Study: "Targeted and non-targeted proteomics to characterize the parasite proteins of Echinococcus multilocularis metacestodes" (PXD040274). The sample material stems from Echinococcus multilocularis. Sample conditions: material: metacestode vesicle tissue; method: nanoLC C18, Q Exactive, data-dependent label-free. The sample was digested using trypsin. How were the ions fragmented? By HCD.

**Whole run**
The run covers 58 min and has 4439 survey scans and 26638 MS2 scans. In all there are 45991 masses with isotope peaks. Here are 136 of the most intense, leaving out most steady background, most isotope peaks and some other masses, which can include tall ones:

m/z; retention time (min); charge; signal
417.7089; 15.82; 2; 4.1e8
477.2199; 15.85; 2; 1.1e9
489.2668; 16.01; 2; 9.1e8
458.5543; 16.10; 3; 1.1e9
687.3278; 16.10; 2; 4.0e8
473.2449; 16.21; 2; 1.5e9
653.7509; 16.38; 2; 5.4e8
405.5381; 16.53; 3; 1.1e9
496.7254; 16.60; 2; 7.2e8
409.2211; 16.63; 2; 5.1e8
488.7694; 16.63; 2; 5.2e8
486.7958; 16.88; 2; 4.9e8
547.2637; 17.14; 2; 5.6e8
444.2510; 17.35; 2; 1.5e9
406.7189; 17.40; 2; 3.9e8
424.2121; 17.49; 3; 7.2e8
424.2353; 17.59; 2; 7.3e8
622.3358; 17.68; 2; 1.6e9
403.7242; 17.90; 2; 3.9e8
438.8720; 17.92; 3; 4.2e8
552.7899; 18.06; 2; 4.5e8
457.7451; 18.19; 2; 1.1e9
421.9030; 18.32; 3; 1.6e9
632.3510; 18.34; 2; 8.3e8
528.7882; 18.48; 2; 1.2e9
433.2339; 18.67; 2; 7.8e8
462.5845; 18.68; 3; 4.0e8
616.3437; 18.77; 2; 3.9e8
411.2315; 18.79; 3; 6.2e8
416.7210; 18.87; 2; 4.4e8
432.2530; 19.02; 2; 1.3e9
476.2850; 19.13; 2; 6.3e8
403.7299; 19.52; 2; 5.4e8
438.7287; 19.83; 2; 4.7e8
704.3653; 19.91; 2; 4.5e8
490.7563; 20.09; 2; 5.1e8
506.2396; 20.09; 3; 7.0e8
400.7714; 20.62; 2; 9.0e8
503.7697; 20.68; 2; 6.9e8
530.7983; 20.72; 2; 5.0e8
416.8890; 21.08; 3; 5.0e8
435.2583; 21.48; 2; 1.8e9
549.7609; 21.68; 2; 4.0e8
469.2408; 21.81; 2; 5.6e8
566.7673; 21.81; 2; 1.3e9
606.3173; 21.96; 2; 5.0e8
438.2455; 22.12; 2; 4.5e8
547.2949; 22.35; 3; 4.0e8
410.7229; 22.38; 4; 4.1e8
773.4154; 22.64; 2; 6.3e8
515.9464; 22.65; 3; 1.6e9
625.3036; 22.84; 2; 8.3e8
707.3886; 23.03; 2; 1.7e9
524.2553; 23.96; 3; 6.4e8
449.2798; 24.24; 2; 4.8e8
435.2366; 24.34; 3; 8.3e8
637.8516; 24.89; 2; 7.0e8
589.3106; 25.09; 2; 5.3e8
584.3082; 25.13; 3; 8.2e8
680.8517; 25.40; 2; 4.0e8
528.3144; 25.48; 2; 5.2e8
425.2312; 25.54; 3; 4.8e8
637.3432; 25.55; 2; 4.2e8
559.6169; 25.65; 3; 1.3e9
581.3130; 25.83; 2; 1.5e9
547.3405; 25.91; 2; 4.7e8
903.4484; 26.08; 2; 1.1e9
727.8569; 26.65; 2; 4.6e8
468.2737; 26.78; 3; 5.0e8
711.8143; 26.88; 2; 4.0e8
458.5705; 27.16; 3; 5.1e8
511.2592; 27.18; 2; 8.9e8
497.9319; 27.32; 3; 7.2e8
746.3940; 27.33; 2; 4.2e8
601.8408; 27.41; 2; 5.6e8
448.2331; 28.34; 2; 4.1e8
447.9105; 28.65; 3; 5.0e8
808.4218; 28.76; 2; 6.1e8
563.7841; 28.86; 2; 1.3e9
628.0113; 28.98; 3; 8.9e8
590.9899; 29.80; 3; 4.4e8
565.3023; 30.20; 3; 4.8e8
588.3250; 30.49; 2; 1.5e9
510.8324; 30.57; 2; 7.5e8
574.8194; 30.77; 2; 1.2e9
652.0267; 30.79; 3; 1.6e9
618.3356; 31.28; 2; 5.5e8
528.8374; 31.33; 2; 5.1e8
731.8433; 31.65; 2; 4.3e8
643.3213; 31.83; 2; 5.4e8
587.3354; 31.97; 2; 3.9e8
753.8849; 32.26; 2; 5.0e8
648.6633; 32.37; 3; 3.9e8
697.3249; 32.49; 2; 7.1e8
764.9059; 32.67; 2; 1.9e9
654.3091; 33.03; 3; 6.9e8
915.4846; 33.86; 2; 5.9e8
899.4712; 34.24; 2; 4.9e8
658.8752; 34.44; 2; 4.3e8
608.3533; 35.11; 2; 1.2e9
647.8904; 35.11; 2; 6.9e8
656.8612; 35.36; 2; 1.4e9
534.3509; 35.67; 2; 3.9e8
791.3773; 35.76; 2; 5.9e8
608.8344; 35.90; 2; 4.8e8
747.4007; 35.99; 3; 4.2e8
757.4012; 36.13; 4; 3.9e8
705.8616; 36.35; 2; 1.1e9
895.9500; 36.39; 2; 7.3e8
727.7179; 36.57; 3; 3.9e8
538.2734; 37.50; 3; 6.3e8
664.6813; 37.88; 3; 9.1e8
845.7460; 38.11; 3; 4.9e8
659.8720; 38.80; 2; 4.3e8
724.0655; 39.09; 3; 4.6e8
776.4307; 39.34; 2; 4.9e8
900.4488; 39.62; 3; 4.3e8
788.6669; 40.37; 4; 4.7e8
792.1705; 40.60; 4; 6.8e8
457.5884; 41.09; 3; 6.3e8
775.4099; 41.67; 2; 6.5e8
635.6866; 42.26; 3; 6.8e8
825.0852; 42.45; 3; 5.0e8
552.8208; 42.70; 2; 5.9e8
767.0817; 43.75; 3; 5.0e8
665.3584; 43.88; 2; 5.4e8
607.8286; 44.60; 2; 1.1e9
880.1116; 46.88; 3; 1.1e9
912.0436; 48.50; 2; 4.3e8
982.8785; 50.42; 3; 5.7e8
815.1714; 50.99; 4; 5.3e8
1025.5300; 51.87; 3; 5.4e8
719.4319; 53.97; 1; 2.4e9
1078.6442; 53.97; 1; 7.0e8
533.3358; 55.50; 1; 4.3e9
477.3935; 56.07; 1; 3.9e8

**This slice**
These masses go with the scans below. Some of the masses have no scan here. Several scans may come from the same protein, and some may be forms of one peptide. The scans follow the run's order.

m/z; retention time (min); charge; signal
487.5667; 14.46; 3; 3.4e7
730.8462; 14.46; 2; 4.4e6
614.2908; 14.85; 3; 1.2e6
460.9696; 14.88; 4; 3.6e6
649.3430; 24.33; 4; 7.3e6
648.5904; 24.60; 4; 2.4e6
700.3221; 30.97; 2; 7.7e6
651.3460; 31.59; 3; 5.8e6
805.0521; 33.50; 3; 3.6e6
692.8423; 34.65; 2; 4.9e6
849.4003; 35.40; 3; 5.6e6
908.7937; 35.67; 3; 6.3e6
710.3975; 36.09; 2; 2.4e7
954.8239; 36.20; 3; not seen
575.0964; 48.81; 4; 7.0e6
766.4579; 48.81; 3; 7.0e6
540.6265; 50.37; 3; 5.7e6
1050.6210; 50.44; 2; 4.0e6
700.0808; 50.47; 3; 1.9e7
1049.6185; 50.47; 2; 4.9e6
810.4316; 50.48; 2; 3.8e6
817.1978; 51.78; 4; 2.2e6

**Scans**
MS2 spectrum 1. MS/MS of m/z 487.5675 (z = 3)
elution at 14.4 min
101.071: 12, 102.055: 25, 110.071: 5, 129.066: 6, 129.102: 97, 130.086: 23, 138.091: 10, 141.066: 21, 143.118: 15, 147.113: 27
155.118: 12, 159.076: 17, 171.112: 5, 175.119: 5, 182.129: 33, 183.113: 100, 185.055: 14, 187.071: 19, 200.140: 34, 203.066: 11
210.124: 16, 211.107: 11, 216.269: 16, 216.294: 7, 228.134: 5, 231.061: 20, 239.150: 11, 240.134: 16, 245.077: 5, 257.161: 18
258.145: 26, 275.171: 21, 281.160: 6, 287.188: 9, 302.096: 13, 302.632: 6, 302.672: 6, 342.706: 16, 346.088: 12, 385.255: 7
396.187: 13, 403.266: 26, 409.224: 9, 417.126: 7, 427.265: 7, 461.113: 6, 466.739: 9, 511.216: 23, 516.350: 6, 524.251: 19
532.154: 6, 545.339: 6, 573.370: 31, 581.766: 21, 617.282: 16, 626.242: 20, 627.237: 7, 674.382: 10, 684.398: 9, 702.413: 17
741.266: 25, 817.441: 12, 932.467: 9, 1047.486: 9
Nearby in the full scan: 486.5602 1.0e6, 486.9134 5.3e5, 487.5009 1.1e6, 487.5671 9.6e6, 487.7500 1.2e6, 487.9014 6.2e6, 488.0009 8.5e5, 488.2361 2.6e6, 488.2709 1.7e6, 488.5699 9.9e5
Rank 1: QVADDDDEGIKQK
Estimated probability: 99%
Runners-up: none found
Protein: 26S proteasome non ATPase regulatory subunit (EmuJ_000736900, A0A068Y5K8)
Fragment annotation: y1 +K (147.113) | y2 +Q (275.171) | y2^2 (138.091) | y3 +K (403.266) | y4 +I (516.350) | y5 +G (573.370) | y5^2 (287.188) | y6 +E (702.413) | y7 +D (817.441) | y7^2 (409.224) | y8 +D (932.467) | y8^2 (466.739) | y9 +D (1047.486) | y9^2 (524.251) | y10^2 +D (581.766) | y11^2 +A (617.282) | b2 +QV (228.134) | y1-H2O (129.102) | y1-NH3 (130.086) | y2-H2O (257.161) | y2-NH3 (258.145) | y3-H2O (385.255) | y6-H2O (684.398) | y6-H2O^2 (342.706) | b2-H2O (210.124) | b2-NH3 (211.107) | b3-H2O (281.160) | b4-H2O (396.187) | b5-H2O (511.216) | b6-H2O (626.242) | b7-H2O (741.266) | a1 (101.071) | a2 (200.140) | int. VA-CO (143.118) | int. AD-CO (159.076) | int. VA (171.112) | int. AD (187.071) | int. DD-CO (203.066) | int. DD (231.061) | int. DE (245.077) | int. ADD (302.096) | int. DDD (346.088) | int. ADDD (417.126) | int. GIKQ (427.265) | int. DDDD (461.113) | imm E (102.055)

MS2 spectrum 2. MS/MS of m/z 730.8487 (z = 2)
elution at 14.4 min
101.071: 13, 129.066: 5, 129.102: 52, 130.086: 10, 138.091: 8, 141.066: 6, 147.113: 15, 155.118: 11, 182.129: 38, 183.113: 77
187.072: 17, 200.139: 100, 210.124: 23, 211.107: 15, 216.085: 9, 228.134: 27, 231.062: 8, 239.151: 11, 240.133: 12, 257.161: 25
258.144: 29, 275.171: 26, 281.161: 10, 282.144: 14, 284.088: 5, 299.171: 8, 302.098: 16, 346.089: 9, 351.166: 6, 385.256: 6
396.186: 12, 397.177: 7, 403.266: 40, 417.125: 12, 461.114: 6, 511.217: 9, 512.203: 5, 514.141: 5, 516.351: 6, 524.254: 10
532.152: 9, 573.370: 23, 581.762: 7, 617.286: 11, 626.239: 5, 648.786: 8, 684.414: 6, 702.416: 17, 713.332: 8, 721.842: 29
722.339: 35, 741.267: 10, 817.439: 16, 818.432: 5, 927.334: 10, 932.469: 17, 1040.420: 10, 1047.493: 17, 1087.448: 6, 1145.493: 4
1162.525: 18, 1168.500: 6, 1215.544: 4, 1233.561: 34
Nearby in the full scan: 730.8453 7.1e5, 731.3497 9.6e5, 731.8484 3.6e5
Same neutral mass as scan 1, at another charge and at about the same time. Recurring here: scan 1's y5, y6, y7, y8, y9, y9^2, y10^2 and y11^2.
Rank 1: QVADDDDEGIKQK
Estimated probability: 99%
Runners-up: none found
Protein: 26S proteasome non ATPase regulatory subunit (EmuJ_000736900, A0A068Y5K8)
Fragment annotation: y1 +K (147.113) | y2 +Q (275.171) | y3 +K (403.266) | y4 +I (516.351) | y5 +G (573.370) | y6 +E (702.416) | y7 +D (817.439) | y8 +D (932.469) | y9 +D (1047.493) | y9^2 (524.254) | y10 +D (1162.525) | y10^2 (581.762) | y11 +A (1233.561) | y11^2 (617.286) | b2 +QV (228.134) | b3 +A (299.171) | y1-H2O (129.102) | y1-NH3 (130.086) | y2-H2O (257.161) | y2-NH3 (258.144) | y3-H2O (385.256) | y10-NH3 (1145.493) | y11-H2O (1215.544) | b2-H2O (210.124) | b2-NH3 (211.107) | b3-H2O (281.161) | b3-NH3 (282.144) | b4-H2O (396.186) | b4-NH3 (397.177) | b5-H2O (511.217) | b5-NH3 (512.203) | b6-H2O (626.239) | b7-H2O (741.267) | b9-H2O (927.334) | b10-H2O (1040.420) | b11-H2O (1168.500) | b12-H2O^2 (648.786) | a1 (101.071) | a2 (200.139) | precursor-H2O^2 (721.842) | precursor-NH3^2 (722.339) | int. AD (187.072) | int. DD (231.062) | int. ADD (302.098) | int. DDD (346.089) | int. ADDD (417.125) | int. DDDD (461.114)

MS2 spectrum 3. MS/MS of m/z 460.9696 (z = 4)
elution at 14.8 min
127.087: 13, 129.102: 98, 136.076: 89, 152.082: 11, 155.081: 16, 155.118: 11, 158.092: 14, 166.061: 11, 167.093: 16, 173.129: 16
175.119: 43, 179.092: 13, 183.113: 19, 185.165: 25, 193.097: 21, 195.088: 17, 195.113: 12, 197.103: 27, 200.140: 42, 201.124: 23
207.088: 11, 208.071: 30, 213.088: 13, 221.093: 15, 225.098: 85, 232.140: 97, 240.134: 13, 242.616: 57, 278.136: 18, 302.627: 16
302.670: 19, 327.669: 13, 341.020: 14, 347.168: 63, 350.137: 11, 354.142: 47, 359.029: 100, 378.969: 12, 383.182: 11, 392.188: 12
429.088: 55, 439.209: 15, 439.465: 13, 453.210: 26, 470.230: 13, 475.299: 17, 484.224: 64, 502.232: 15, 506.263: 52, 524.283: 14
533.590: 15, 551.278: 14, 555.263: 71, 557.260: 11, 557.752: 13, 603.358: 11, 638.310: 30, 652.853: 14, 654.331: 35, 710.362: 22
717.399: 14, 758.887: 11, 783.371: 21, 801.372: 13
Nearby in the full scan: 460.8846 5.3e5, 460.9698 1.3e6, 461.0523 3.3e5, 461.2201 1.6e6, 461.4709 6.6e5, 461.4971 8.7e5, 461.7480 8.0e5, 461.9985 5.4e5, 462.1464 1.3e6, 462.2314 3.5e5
Rank 1: SHEVKEQGYEVAHDGR
Estimated probability: 99%
Runners-up: none found
Protein: protein-serine/threonine phosphatase (EmuJ_001102500, A0A068YJ16)
Fragment annotation: y1 +R (175.119) | y2 +G (232.140) | y3 +D (347.168) | y4 +H (484.224) | y4^2 (242.616) | y5 +A (555.263) | y5^2 (278.136) | y6 +V (654.331) | y6^2 (327.669) | y7 +E (783.371) | y7^2 (392.188) | y9^2 +GY (502.232) | b2 +SH (225.098) | b3 +E (354.142) | b4 +V (453.210) | y1-NH3 (158.092) | y7-H2O^2 (383.182) | y10-H2O^2 (557.260) | y10-NH3^2 (557.752) | b2-H2O (207.088) | b8-H2O^2 (439.209) | a2 (197.103) | int. GY-CO (193.097) | int. GY (221.093) | int. GYE (350.137) | imm Y (136.076)

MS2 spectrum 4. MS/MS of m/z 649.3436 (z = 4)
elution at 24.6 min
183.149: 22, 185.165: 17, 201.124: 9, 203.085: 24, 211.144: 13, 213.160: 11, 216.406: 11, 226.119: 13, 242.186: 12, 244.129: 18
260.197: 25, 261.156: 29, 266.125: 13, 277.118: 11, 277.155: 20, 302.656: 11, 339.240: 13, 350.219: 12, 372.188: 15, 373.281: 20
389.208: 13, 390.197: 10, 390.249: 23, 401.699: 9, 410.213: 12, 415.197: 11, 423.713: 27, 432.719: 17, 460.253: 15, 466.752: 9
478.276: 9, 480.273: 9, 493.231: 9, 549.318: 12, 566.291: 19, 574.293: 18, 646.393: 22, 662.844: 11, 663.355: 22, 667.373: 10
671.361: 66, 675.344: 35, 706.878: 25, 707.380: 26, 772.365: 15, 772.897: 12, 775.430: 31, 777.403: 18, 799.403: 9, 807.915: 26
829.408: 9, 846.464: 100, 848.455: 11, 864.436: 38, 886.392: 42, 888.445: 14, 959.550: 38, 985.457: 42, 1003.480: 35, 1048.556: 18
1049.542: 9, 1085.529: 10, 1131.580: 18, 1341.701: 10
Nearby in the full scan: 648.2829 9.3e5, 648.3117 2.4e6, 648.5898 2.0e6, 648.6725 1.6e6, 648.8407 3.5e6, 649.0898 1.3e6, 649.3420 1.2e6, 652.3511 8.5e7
Rank 1: IVHQANNSLAMAPLKDNVTNAQNK isolated at M+3
Estimated probability: 99%
Runners-up: none found
Protein: Expressed conserved protein (EmuJ_000834600, A0A068Y7I5)
Fragment annotation: y2 +NK (261.156) | y3 +Q (389.208) | y4 +A (460.253) | y5 +N (574.293) | y6 +T (675.344) | y8 +NV (888.445) | y9 +D (1003.480) | y10 +K (1131.580) | y10^2 (566.291) | y12 +PL (1341.701) | y12^2 (671.361) | y13^2 +A (706.878) | y15^2 +AM (807.915) | b2 +IV (213.160) | b3 +H (350.219) | b4 +Q (478.276) | b5 +A (549.318) | b6 +N (663.355) | b7 +N (777.403) | b8 +S (864.436) | b8^2 (432.719) | b10 +LA (1048.556) | y2-NH3 (244.129) | y3-NH3 (372.188) | y9-H2O (985.457) | y9-H2O^2 (493.231) | y12-NH3^2 (662.844) | y15-NH3^2 (799.403) | b8-H2O^2 (423.713) | a2 (185.165) | int. PL-CO (183.149) | int. SL (201.124) | int. AM (203.085) | int. PL (211.144) | int. LK (242.186) | int. HQ (266.125) | int. PLK (339.240) | int. TNAQ (415.197) | int. PLKDNV (667.373) | y13^2+i (707.380)

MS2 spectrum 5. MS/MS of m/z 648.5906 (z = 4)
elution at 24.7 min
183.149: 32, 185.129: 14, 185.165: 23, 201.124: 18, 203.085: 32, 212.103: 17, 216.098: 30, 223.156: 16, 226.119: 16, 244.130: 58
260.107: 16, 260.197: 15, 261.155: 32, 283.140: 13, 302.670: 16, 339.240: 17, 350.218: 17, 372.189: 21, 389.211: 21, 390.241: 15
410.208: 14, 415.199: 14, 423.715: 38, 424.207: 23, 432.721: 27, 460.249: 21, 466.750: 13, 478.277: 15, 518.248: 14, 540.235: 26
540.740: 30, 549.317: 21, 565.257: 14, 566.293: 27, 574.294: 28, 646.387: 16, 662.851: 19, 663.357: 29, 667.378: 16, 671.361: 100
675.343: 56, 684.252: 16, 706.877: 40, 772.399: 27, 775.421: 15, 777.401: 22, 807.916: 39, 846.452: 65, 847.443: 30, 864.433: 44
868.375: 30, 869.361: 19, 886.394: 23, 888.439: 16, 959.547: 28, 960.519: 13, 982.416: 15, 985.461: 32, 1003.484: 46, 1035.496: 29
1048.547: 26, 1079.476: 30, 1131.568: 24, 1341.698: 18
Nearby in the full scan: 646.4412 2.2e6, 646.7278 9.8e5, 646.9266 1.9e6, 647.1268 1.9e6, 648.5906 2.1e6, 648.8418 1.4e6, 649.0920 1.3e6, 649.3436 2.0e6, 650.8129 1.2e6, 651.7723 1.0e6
Rank 1: IVHQANNSLAMAPLKDNVTNAQNK
Estimated probability: 99%
Runners-up: none found
Protein: Expressed conserved protein (EmuJ_000834600, A0A068Y7I5)
Fragment annotation: y2 +NK (261.155) | y3 +Q (389.211) | y4 +A (460.249) | y5 +N (574.294) | y6 +T (675.343) | y8 +NV (888.439) | y9 +D (1003.484) | y10 +K (1131.568) | y10^2 (566.293) | y12 +PL (1341.698) | y12^2 (671.361) | y13^2 +A (706.877) | y14^2 +M (772.399) | y15^2 +A (807.916) | b3 +IVH (350.218) | b4 +Q (478.277) | b5 +A (549.317) | b6 +N (663.357) | b7 +N (777.401) | b8 +S (864.433) | b8^2 (432.721) | b10 +LA (1048.547) | y2-NH3 (244.130) | y3-NH3 (372.189) | y9-H2O (985.461) | y12-NH3^2 (662.851) | b8-H2O^2 (423.715) | b8-NH3^2 (424.207) | a2 (185.165) | int. LA (185.129) | int. SL (201.124) | int. AM (203.085) | int. TN (216.098) | int. PLK (339.240) | int. PLKDNV (667.378)

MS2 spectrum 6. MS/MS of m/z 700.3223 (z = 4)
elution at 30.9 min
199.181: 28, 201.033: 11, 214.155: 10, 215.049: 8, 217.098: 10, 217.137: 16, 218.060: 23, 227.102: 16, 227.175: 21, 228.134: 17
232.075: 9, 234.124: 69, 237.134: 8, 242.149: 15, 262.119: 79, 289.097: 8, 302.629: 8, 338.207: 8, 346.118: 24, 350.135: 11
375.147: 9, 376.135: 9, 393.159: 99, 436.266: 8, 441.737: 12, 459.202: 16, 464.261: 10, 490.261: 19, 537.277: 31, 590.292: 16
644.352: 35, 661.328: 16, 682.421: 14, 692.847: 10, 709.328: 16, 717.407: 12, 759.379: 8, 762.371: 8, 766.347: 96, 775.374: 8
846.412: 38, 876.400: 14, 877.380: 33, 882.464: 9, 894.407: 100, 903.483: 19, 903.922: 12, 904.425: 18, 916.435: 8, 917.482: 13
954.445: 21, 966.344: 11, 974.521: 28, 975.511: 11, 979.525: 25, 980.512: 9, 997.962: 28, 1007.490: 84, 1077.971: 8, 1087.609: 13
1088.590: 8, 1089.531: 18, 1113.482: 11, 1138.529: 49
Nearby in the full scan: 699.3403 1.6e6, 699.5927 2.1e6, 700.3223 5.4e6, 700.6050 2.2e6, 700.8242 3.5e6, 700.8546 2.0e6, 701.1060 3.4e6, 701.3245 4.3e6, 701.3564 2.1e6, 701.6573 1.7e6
Rank 1: no peptide assigned

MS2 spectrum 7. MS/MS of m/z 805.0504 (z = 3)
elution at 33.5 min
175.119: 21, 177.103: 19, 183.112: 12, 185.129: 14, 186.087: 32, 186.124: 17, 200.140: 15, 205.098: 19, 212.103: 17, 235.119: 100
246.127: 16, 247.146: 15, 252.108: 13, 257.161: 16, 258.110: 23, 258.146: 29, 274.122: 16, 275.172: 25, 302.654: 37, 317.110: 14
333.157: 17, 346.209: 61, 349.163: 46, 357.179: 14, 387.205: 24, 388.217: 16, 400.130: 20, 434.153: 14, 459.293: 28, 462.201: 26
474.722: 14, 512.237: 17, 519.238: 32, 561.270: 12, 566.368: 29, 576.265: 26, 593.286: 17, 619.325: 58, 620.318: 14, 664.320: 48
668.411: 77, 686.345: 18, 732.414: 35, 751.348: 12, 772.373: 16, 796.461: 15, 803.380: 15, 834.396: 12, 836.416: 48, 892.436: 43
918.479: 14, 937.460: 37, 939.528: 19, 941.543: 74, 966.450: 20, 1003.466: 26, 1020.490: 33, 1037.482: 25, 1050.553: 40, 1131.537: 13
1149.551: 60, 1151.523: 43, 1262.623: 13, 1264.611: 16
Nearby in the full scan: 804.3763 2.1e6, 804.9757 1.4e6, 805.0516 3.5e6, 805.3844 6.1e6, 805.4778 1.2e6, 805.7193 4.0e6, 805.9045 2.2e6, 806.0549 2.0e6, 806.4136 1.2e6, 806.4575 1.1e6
Rank 1: PHNPFASTNANIEQC(cam)LC(cam)IAQK
Estimated probability: 99%
Runners-up: none found
Protein: 26S proteasome non ATPase regulatory subunit (EmuJ_000736900, A0A068Y5K8)
Fragment annotation: y2 +QK (275.172) | y3 +A (346.209) | y4 +I (459.293) | y5 +C(cam) (619.325) | y6 +L (732.414) | y7 +C(cam) (892.436) | y8 +Q (1020.490) | y9 +E (1149.551) | y10 +I (1262.623) | b2 +PH (235.119) | b3 +N (349.163) | b5 +PF (593.286) | b6 +A (664.320) | b7 +S (751.348) | b9 +TN (966.450) | b10 +A (1037.482) | b10^2 (519.238) | b11 +N (1151.523) | b11^2 (576.265) | b12 +I (1264.611) | y2-H2O (257.161) | y2-NH3 (258.146) | y8-NH3 (1003.466) | y9-H2O (1131.537) | y13-H2O^2 (772.373) | b8-H2O (834.396) | b9-H2O^2 (474.722) | int. IA (185.129) | int. NA (186.087) | int. NP (212.103) | int. C(cam)L-CO (246.127) | int. HN (252.108) | int. EQ (258.110) | int. C(cam)L (274.122) | int. NIE (357.179) | int. LC(cam)I (387.205) | int. C(cam)LC(cam) (434.153)

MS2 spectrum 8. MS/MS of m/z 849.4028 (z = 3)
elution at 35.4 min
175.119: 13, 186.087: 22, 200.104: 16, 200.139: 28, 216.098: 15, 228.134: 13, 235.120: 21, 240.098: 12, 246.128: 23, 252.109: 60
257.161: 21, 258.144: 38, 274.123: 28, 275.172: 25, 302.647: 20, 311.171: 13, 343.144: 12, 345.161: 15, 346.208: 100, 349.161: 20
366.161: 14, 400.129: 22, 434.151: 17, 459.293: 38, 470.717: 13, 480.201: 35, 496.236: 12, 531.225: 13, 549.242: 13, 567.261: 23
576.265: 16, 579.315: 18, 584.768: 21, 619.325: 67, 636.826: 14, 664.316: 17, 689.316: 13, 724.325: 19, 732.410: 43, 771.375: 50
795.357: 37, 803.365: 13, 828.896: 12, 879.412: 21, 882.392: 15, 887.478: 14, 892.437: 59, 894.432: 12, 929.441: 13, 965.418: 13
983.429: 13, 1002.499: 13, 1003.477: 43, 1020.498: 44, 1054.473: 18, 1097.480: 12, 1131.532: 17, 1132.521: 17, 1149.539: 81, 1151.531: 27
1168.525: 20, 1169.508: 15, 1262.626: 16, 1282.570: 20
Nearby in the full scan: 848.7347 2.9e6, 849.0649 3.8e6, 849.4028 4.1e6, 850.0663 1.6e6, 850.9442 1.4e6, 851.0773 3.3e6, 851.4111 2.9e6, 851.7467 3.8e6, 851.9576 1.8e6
Rank 1: MPHNPFASTNANIEQC(cam)LC(cam)IAQK isolated at M+2
Estimated probability: 99%
Runners-up: none found
Protein: 26S proteasome non ATPase regulatory subunit (EmuJ_000736900, A0A068Y5K8)
Fragment annotation: y2 +QK (275.172) | y3 +A (346.208) | y4 +I (459.293) | y5 +C(cam) (619.325) | y6 +L (732.410) | y7 +C(cam) (892.437) | y8 +Q (1020.498) | y9 +E (1149.539) | y10 +I (1262.626) | b3 +MPH (366.161) | b4 +N (480.201) | b6 +PF (724.325) | b7 +A (795.357) | b8 +S (882.392) | b9 +T (983.429) | b10 +N (1097.480) | b10^2 (549.242) | b11 +A (1168.525) | b11^2 (584.768) | b12 +N (1282.570) | y2-H2O (257.161) | y2-NH3 (258.144) | y8-NH3 (1003.477) | y9-H2O (1131.532) | y9-NH3 (1132.521) | b9-H2O (965.418) | b13-H2O^2 (689.316) | int. NA (186.087) | int. AQ (200.104) | int. NI-CO (200.139) | int. TN (216.098) | int. NI (228.134) | int. PH (235.120) | int. C(cam)L-CO (246.128) | int. HN (252.109) | int. C(cam)L (274.123) | int. C(cam)IA (345.161) | int. PHN (349.161) | int. C(cam)LC(cam) (434.151) | int. IEQC(cam) (531.225)

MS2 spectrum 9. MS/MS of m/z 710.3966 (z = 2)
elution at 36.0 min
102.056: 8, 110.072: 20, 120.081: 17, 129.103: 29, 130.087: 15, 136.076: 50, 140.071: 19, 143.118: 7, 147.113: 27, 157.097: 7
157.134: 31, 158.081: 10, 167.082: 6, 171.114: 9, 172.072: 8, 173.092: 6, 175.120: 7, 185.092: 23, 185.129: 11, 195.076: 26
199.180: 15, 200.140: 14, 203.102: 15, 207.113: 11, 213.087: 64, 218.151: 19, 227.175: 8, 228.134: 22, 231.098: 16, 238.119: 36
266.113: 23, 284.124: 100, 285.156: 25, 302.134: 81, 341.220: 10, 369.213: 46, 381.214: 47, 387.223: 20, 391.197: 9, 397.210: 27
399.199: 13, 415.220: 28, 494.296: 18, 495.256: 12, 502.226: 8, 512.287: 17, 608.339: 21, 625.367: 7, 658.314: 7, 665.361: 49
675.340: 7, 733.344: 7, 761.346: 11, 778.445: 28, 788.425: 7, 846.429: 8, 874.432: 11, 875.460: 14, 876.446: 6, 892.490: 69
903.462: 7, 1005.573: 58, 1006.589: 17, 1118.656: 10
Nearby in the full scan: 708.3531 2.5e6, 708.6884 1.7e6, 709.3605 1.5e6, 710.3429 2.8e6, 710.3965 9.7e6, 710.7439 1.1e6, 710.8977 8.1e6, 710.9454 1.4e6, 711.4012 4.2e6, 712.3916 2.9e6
Rank 1: ETAIINLGNIYAK
Estimated probability: 99%
Runners-up: none found
Protein: 26S proteasome non ATPase regulatory subunit (EmuJ_000736900, A0A068Y5K8)
Fragment annotation: y1 +K (147.113) | y2 +A (218.151) | y3 +Y (381.214) | y4 +I (494.296) | y5 +N (608.339) | y6 +G (665.361) | y7 +L (778.445) | y8 +N (892.490) | y9 +I (1005.573) | y10 +I (1118.656) | b2 +ET (231.098) | b3 +A (302.134) | b4 +I (415.220) | y1-H2O (129.103) | y1-NH3 (130.087) | y2-H2O (200.140) | y8-NH3 (875.460) | b2-H2O (213.087) | b3-H2O (284.124) | b4-H2O (397.210) | a1 (102.056) | a2 (203.102) | a4 (387.223) | int. LG-CO (143.118) | int. AI-CO (157.134) | int. LG (171.114) | int. GN (172.072) | int. TA (173.092) | int. AI (185.129) | int. II-CO (199.180) | int. II (227.175) | int. IN (228.134) | int. NLG (285.156) | int. IIN (341.220) | int. NIY (391.197) | int. NLGN (399.199) | imm Y (136.076)

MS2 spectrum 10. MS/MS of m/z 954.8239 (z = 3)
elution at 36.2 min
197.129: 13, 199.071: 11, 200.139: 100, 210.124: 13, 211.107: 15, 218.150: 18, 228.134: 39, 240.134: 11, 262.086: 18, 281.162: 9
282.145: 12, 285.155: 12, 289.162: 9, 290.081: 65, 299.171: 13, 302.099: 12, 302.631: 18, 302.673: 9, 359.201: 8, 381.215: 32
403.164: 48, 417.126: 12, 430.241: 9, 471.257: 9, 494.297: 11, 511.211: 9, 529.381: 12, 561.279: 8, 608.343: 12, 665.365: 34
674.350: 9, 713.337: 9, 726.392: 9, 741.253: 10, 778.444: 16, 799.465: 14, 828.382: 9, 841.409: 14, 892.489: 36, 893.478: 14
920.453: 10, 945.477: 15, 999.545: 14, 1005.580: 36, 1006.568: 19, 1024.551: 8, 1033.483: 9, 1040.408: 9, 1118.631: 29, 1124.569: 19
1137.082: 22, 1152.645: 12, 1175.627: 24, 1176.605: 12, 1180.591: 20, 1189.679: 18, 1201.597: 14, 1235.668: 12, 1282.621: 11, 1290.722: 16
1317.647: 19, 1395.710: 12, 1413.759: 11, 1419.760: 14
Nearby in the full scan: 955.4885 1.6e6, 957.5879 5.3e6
Rank 1: QVADDDDEGIKQKETAIINLGNIYAK isolated at M+1
Estimated probability: 99%
Runners-up: none found
Protein: 26S proteasome non ATPase regulatory subunit (EmuJ_000736900, A0A068Y5K8)
Fragment annotation: y2 +AK (218.150) | y3 +Y (381.215) | y4 +I (494.297) | y5 +N (608.343) | y6 +G (665.365) | y7 +L (778.444) | y8 +N (892.489) | y9 +I (1005.580) | y11 +AI (1189.679) | y12 +T (1290.722) | y13 +E (1419.760) | y24^2 (1317.647) | b2 +QV (228.134) | b3 +A (299.171) | b2-H2O (210.124) | b2-NH3 (211.107) | b3-H2O (281.162) | b3-NH3 (282.145) | b5-H2O (511.211) | b10-H2O (1040.408) | b13-NH3^2 (713.337) | b15-NH3^2 (828.382) | a2 (200.139) | int. NLG (285.155) | int. ADD (302.099) | int. ADDD (417.126)

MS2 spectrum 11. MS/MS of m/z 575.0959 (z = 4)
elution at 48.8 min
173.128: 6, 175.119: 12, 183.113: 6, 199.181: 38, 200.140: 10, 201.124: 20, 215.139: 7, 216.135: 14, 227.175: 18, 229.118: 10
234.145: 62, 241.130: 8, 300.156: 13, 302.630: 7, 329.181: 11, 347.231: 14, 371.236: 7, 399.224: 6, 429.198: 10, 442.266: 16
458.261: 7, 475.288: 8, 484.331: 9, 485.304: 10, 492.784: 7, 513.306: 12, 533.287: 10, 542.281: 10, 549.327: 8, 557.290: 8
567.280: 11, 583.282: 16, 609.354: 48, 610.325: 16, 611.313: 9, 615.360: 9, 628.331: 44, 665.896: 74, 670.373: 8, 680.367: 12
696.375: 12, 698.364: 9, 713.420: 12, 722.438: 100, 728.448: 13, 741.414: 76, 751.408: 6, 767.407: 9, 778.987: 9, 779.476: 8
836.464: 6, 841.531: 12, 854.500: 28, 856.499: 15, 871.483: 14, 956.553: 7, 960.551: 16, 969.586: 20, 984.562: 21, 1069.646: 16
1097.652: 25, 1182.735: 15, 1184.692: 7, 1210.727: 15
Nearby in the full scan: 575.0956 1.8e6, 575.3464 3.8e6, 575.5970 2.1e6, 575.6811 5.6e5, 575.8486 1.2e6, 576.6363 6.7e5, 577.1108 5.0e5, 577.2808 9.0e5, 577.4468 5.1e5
Rank 1: AKELADLILLTRPFLQQISK
Estimated probability: 99%
Runners-up: none found
Protein: 26S proteasome non ATPase regulatory subunit (EmuJ_000736900, A0A068Y5K8)
Fragment annotation: y2 +SK (234.145) | y3 +I (347.231) | y4 +Q (475.288) | y8 (960.551) | y10^2 +TR (609.354) | y11^2 +L (665.896) | y12^2 +L (722.438) | y13^2 +I (778.987) | b2 +AK (200.140) | b3 +E (329.181) | b4 +L (442.266) | b5 +A (513.306) | b6 +D (628.331) | b7 +L (741.414) | b8 +I (854.500) | y2-H2O (216.135) | y4-NH3 (458.261) | b2-NH3 (183.113) | b6-H2O (610.325) | a7 (713.420) | int. IS-CO (173.128) | int. LI-CO (199.181) | int. IS (201.124) | int. LT (215.139) | int. LI (227.175) | int. DL (229.118) | int. LAD (300.156) | int. ELAD (429.198)

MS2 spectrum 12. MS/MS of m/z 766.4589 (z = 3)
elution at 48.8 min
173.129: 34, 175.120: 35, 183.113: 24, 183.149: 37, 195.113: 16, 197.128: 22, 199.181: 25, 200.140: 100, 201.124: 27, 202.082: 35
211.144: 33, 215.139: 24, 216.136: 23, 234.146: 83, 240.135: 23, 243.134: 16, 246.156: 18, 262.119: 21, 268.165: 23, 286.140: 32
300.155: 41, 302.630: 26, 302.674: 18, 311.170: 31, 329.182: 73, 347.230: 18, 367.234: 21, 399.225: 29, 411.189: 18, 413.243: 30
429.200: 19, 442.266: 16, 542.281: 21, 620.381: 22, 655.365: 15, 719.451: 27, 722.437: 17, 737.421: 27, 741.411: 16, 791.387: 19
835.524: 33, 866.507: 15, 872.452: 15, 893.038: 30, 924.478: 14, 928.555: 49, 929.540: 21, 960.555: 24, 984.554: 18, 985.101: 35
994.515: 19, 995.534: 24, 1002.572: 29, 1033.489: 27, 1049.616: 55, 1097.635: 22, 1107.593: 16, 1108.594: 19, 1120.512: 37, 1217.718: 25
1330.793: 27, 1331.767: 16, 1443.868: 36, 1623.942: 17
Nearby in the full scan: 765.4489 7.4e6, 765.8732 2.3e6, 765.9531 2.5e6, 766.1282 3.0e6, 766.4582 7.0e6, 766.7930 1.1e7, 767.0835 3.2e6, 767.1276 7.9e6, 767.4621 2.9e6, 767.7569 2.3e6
Same neutral mass as scan 11, in a different charge state and at about the same time. Shared peaks include scan 11's b2, b3, b4, b7, y2, y3, y8 and y12^2.
Rank 1: AKELADLILLTRPFLQQISK
Estimated probability: 99%
Runners-up: none found
Protein: 26S proteasome non ATPase regulatory subunit (EmuJ_000736900, A0A068Y5K8)
Fragment annotation: y2 +SK (234.146) | y3 +I (347.230) | y8 (960.555) | y10 +TR (1217.718) | y11 +L (1330.793) | y12 +L (1443.868) | y12^2 (722.437) | y14^2 +LI (835.524) | y15^2 +D (893.038) | y16^2 +A (928.555) | y17^2 +L (985.101) | y18^2 +E (1049.616) | b2 +AK (200.140) | b3 +E (329.182) | b4 +L (442.266) | b7 +ADL (741.411) | y2-H2O (216.136) | b2-NH3 (183.113) | b3-H2O (311.170) | int. IS-CO (173.129) | int. LT-H2O (197.128) | int. IS (201.124) | int. LT (215.139) | int. EL (243.134) | int. LAD (300.155) | int. LADL (413.243) | int. ELAD (429.200)

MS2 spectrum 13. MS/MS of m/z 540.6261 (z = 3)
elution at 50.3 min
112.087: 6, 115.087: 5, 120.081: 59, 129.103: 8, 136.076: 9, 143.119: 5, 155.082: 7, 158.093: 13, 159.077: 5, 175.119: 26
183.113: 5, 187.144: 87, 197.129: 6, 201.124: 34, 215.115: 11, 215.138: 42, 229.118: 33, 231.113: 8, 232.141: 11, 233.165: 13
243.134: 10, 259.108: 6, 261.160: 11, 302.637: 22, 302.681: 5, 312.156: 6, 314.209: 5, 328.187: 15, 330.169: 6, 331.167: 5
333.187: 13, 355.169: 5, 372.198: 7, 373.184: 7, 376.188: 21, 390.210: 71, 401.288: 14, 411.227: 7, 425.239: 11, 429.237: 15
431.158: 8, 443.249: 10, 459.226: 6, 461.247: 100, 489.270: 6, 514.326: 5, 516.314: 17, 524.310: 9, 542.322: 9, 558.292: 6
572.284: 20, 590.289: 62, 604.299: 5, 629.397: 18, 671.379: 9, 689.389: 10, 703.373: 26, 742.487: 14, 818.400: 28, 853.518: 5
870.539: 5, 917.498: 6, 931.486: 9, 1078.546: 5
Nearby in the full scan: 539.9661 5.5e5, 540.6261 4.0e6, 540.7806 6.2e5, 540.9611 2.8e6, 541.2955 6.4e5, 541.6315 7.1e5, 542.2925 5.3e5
Rank 1: TLVDLFLDLEAGTGR
Estimated probability: 99%
Runners-up: none found
Protein: 26S proteasome non ATPase regulatory subunit (EmuJ_000736900, A0A068Y5K8)
Fragment annotation: y1 +R (175.119) | y2 +G (232.141) | y3 +T (333.187) | y4 +G (390.210) | y5 +A (461.247) | y6 +E (590.289) | y7 +L (703.373) | y8 +D (818.400) | y9 +L (931.486) | y10 +F (1078.546) | b2 +TL (215.138) | b3 +V (314.209) | b4 +D (429.237) | b5 +L (542.322) | b6 +F (689.389) | b8 +LD (917.498) | y1-NH3 (158.093) | y2-NH3 (215.115) | y4-H2O (372.198) | y4-NH3 (373.184) | y6-H2O (572.284) | b2-H2O (197.129) | b4-H2O (411.227) | b5-H2O (524.310) | b6-H2O (671.379) | a2 (187.144) | a5 (514.326) | int. GT (159.077) | int. DL-CO (201.124) | int. DL (229.118) | int. LF-CO (233.165) | int. LE (243.134) | int. LF (261.160) | int. LVD (328.187) | int. DLF (376.188) | int. DLFL (489.270) | imm R-NH3 (112.087) | imm F (120.081)
Likely interfering peptide: EFDGLSVQLLDLIR/3 at m/z 539.97, with y3 (401.288) | y4 (516.314) | y5 (629.397) | y6 (742.487) | y7 (870.539)

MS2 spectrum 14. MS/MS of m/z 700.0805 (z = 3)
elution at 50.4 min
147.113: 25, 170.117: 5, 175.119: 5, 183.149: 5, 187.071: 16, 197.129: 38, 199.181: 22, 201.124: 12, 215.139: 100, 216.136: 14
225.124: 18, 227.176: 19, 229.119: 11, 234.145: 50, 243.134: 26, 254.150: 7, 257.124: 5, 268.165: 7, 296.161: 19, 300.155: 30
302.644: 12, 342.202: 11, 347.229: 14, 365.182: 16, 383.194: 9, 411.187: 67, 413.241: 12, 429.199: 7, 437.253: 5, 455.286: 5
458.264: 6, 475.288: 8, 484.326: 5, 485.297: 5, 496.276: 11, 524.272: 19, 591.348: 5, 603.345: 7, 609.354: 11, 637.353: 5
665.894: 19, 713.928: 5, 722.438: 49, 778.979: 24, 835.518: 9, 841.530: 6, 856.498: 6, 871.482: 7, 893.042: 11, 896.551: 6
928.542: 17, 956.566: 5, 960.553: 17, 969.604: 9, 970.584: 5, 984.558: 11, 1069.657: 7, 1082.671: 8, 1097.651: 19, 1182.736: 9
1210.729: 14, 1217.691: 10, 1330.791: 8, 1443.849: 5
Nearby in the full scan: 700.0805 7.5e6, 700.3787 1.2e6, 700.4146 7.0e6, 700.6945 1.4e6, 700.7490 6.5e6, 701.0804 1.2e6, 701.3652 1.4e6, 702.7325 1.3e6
Against scan 11, this peptide measures about 199.13 Da lighter. Recurring here: scan 11's y2, y3, y4, y8, y10^2, y11^2, y12^2 and y13^2. Moved by the same mass: that scan's b4 to 243.134 (b2 here), b6 to 429.199 (b4 here).
Rank 1: ELADLILLTRPFLQQISK
Estimated probability: 99%
Runners-up: none found
Protein: 26S proteasome non ATPase regulatory subunit (EmuJ_000736900, A0A068Y5K8)
Fragment annotation: y1 +K (147.113) | y2 +S (234.145) | y3 +I (347.229) | y4 +Q (475.288) | y5 +Q (603.345) | y8 +PFL (960.553) | y10 +TR (1217.691) | y10^2 (609.354) | y11 +L (1330.791) | y11^2 (665.894) | y12^2 +L (722.438) | y13^2 +I (778.979) | y14^2 +L (835.518) | y15^2 +D (893.042) | b2 +EL (243.134) | b4 +AD (429.199) | y2-H2O (216.136) | y4-NH3 (458.264) | y12-NH3^2 (713.928) | b2-H2O (225.124) | b3-H2O (296.161) | b4-H2O (411.187) | b5-H2O (524.272) | b6-H2O (637.353) | a2 (215.139) | int. AD (187.071) | int. LI-CO (199.181) | int. IS (201.124) | int. LI (227.176) | int. DL (229.119) | int. QQ (257.124) | int. LAD (300.155) | int. DLI (342.202) | int. LADL (413.241) | int. DLIL (455.286) | int. LLTR (484.326)

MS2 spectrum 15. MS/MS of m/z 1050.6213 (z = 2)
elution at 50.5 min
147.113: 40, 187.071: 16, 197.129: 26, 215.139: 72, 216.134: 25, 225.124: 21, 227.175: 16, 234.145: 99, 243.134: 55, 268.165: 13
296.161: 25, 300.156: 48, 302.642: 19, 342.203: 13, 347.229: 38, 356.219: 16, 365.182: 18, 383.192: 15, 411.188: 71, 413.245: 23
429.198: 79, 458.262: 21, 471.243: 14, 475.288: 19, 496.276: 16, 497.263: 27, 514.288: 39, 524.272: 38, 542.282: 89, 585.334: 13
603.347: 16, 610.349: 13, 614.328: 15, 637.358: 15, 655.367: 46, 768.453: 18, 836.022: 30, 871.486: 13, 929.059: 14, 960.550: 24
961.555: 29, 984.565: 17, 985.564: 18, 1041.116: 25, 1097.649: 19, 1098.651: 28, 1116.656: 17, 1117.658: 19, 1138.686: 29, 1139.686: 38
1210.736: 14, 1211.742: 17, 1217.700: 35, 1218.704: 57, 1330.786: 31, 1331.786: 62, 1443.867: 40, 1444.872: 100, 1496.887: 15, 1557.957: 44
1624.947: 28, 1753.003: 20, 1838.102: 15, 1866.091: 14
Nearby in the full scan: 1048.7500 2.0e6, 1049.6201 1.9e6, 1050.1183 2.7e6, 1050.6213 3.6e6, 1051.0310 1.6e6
Rank 1: ELADLILLTRPFLQQISK isolated at M+2
Estimated probability: 99%
Runners-up: none found
Protein: 26S proteasome non ATPase regulatory subunit (EmuJ_000736900, A0A068Y5K8)
Fragment annotation: y1 +K (147.113) | y2 +S (234.145) | y3 +I (347.229) | y4 +Q (475.288) | y5 +Q (603.347) | y8 +PFL (960.550) | y9 +R (1116.656) | y10 +T (1217.700) | y11 +L (1330.786) | y12 +L (1443.867) | b2 +EL (243.134) | b4 +AD (429.198) | b5 +L (542.282) | b6 +I (655.367) | b7 +L (768.453) | b10 +LTR (1138.686) | y2-H2O (216.134) | y4-NH3 (458.262) | y5-H2O (585.334) | y9-H2O (1098.651) | y16-H2O (1838.102) | b2-H2O (225.124) | b3-H2O (296.161) | b4-H2O (411.188) | b5-H2O (524.272) | b6-H2O (637.358) | b11-NH3 (1218.704) | a2 (215.139) | a5 (514.288) | int. AD (187.071) | int. LI (227.175) | int. LAD (300.156) | int. DLI (342.203) | int. PFLQQ (614.328) | y8+i (961.555) | y9+i (1117.658) | b10+i (1139.686) | y11+i (1331.786) | y12+i (1444.872)

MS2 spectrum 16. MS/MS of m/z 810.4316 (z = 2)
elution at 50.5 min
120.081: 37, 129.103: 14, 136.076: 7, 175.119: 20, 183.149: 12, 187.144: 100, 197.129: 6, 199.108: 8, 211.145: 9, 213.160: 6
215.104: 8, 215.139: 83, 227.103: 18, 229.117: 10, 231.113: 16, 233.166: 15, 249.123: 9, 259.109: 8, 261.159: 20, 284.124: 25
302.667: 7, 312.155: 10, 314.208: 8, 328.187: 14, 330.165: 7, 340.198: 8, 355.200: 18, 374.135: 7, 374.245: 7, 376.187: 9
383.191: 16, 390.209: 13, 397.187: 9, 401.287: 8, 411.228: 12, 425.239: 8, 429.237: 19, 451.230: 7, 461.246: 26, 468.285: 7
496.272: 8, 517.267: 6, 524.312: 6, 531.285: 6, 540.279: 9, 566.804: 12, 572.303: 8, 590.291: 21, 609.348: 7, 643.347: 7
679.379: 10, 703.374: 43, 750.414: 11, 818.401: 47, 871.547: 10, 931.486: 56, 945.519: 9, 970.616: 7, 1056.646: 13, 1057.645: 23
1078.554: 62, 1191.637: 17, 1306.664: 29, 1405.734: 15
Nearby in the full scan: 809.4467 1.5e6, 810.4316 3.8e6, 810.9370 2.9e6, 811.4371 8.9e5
Same neutral mass as scan 13, at another charge and at about the same time. Recurring here: scan 13's y1, y4, y5, y6, y7, y8, y9 and y10.
Rank 1: TLVDLFLDLEAGTGR
Estimated probability: 90%
Runners-up: none found
Protein: 26S proteasome non ATPase regulatory subunit (EmuJ_000736900, A0A068Y5K8)
Fragment annotation: y1 +R (175.119) | y4 +GTG (390.209) | y5 +A (461.246) | y6 +E (590.291) | y7 +L (703.374) | y8 +D (818.401) | y9 +L (931.486) | y10 +F (1078.554) | y11 +L (1191.637) | y12 +D (1306.664) | y13 +V (1405.734) | b2 +TL (215.139) | b3 +V (314.208) | b4 +D (429.237) | b2-H2O (197.129) | b4-H2O (411.228) | b5-H2O (524.312) | a2 (187.144) | int. LV (213.160) | int. VD (215.104) | int. DL (229.117) | int. LF-CO (233.166) | int. LF (261.159) | int. LVD (328.187) | int. LFL (374.245) | int. DLF (376.187) | imm F (120.081)

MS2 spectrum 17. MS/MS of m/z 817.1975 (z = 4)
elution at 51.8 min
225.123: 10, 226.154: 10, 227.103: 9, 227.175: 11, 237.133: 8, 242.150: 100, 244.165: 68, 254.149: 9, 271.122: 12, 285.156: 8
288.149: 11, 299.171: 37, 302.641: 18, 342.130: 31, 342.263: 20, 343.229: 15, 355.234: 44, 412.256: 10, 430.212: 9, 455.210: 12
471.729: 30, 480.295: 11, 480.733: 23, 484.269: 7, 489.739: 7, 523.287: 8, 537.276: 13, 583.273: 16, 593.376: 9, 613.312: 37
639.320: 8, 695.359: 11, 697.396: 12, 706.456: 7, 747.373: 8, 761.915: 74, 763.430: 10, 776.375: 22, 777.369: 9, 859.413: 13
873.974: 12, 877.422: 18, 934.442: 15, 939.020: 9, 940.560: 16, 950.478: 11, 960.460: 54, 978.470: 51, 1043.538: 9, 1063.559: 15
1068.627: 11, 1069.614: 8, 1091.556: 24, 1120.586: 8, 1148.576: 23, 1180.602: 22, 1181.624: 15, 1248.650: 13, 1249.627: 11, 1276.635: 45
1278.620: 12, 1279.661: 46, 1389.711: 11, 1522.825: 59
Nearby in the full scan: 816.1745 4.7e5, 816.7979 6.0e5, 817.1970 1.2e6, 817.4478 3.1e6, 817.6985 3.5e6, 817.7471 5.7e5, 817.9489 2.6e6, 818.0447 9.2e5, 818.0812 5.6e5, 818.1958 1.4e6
Rank 1: MRPVEYTTIGQIIQIPEDLQSFLLHVPK
Estimated probability: 99%
Runners-up: none found
Protein: Expressed conserved protein (EmuJ_000834600, A0A068Y7I5)
Fragment annotation: y2 +PK (244.165) | y4 +HV (480.295) | y5 +L (593.376) | y6 +L (706.456) | y8 +SF (940.560) | y9 +Q (1068.627) | y13 (1522.825) | y13^2 (761.915) | y16^2 +IQI (939.020) | y20^3 (763.430) | b2 +MR (288.149) | b4 +PV (484.269) | b5 +E (613.312) | b6 +Y (776.375) | b7 +T (877.422) | b8 +T (978.470) | b8^2 (489.739) | b9 +I (1091.556) | b10 +G (1148.576) | b11 +Q (1276.635) | b12 +I (1389.711) | b12^2 (695.359) | y2-H2O (226.154) | y15-NH3^2 (873.974) | b2-NH3 (271.122) | b7-H2O (859.413) | b7-H2O^2 (430.212) | b8-H2O (960.460) | b8-H2O^2 (480.733) | b9-H2O^2 (537.276) | a8 (950.478) | a9 (1063.559) | a10 (1120.586) | int. PE (227.103) | int. II (227.175) | int. HV (237.133) | int. QI (242.150) | int. IGQ (299.171) | int. PED (342.130) | int. QII (355.234) | int. IGQI (412.256) | int. IPED (455.210) | int. PEDLQ (583.273)

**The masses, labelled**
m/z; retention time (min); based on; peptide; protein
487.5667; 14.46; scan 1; QVADDDDEGIKQK; 26S proteasome non ATPase regulatory subunit (A0A068Y5K8)
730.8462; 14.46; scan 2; QVADDDDEGIKQK; 26S proteasome non ATPase regulatory subunit (A0A068Y5K8)
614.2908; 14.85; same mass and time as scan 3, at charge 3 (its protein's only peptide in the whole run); SHEVKEQGYEVAHDGR; protein-serine/threonine phosphatase (A0A068YJ16) (rests on one peptide)
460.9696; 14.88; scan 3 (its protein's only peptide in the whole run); SHEVKEQGYEVAHDGR; protein-serine/threonine phosphatase (A0A068YJ16) (rests on one peptide)
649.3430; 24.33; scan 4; IVHQANNSLAMAPLKDNVTNAQNK isolated at M+3; Expressed conserved protein (A0A068Y7I5)
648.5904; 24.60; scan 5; IVHQANNSLAMAPLKDNVTNAQNK; Expressed conserved protein (A0A068Y7I5)
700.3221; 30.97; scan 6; unassigned; -
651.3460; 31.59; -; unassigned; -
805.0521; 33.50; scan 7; PHNPFASTNANIEQC(cam)LC(cam)IAQK; 26S proteasome non ATPase regulatory subunit (A0A068Y5K8)
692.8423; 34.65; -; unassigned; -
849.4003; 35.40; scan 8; MPHNPFASTNANIEQC(cam)LC(cam)IAQK isolated at M+2; 26S proteasome non ATPase regulatory subunit (A0A068Y5K8)
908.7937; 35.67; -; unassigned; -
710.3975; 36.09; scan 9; ETAIINLGNIYAK; 26S proteasome non ATPase regulatory subunit (A0A068Y5K8)
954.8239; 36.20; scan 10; QVADDDDEGIKQKETAIINLGNIYAK isolated at M+1; 26S proteasome non ATPase regulatory subunit (A0A068Y5K8)
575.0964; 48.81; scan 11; AKELADLILLTRPFLQQISK; 26S proteasome non ATPase regulatory subunit (A0A068Y5K8)
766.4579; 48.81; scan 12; AKELADLILLTRPFLQQISK; 26S proteasome non ATPase regulatory subunit (A0A068Y5K8)
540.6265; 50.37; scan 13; TLVDLFLDLEAGTGR; 26S proteasome non ATPase regulatory subunit (A0A068Y5K8)
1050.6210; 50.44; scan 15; ELADLILLTRPFLQQISK isolated at M+2; 26S proteasome non ATPase regulatory subunit (A0A068Y5K8)
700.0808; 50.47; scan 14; ELADLILLTRPFLQQISK; 26S proteasome non ATPase regulatory subunit (A0A068Y5K8)
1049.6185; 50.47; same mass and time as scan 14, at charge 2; ELADLILLTRPFLQQISK; 26S proteasome non ATPase regulatory subunit (A0A068Y5K8)
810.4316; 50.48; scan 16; TLVDLFLDLEAGTGR; 26S proteasome non ATPase regulatory subunit (A0A068Y5K8)
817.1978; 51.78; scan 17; MRPVEYTTIGQIIQIPEDLQSFLLHVPK; Expressed conserved protein (A0A068Y7I5)

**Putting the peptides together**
- Scans 1, 2, 7, 8, 9, 10, 11, 12, 13, 14, 15 and 16: 8 peptides of 26S proteasome non ATPase regulatory subunit (EmuJ_000736900, A0A068Y5K8). These scans cover residues 9-56, 60-79 and 88-102 of its 419 residues.
- Scans 4, 5 and 17: 2 peptides of Expressed conserved protein (EmuJ_000834600, A0A068Y7I5). These scans cover residues 93-120 and 145-168 of its 306 residues.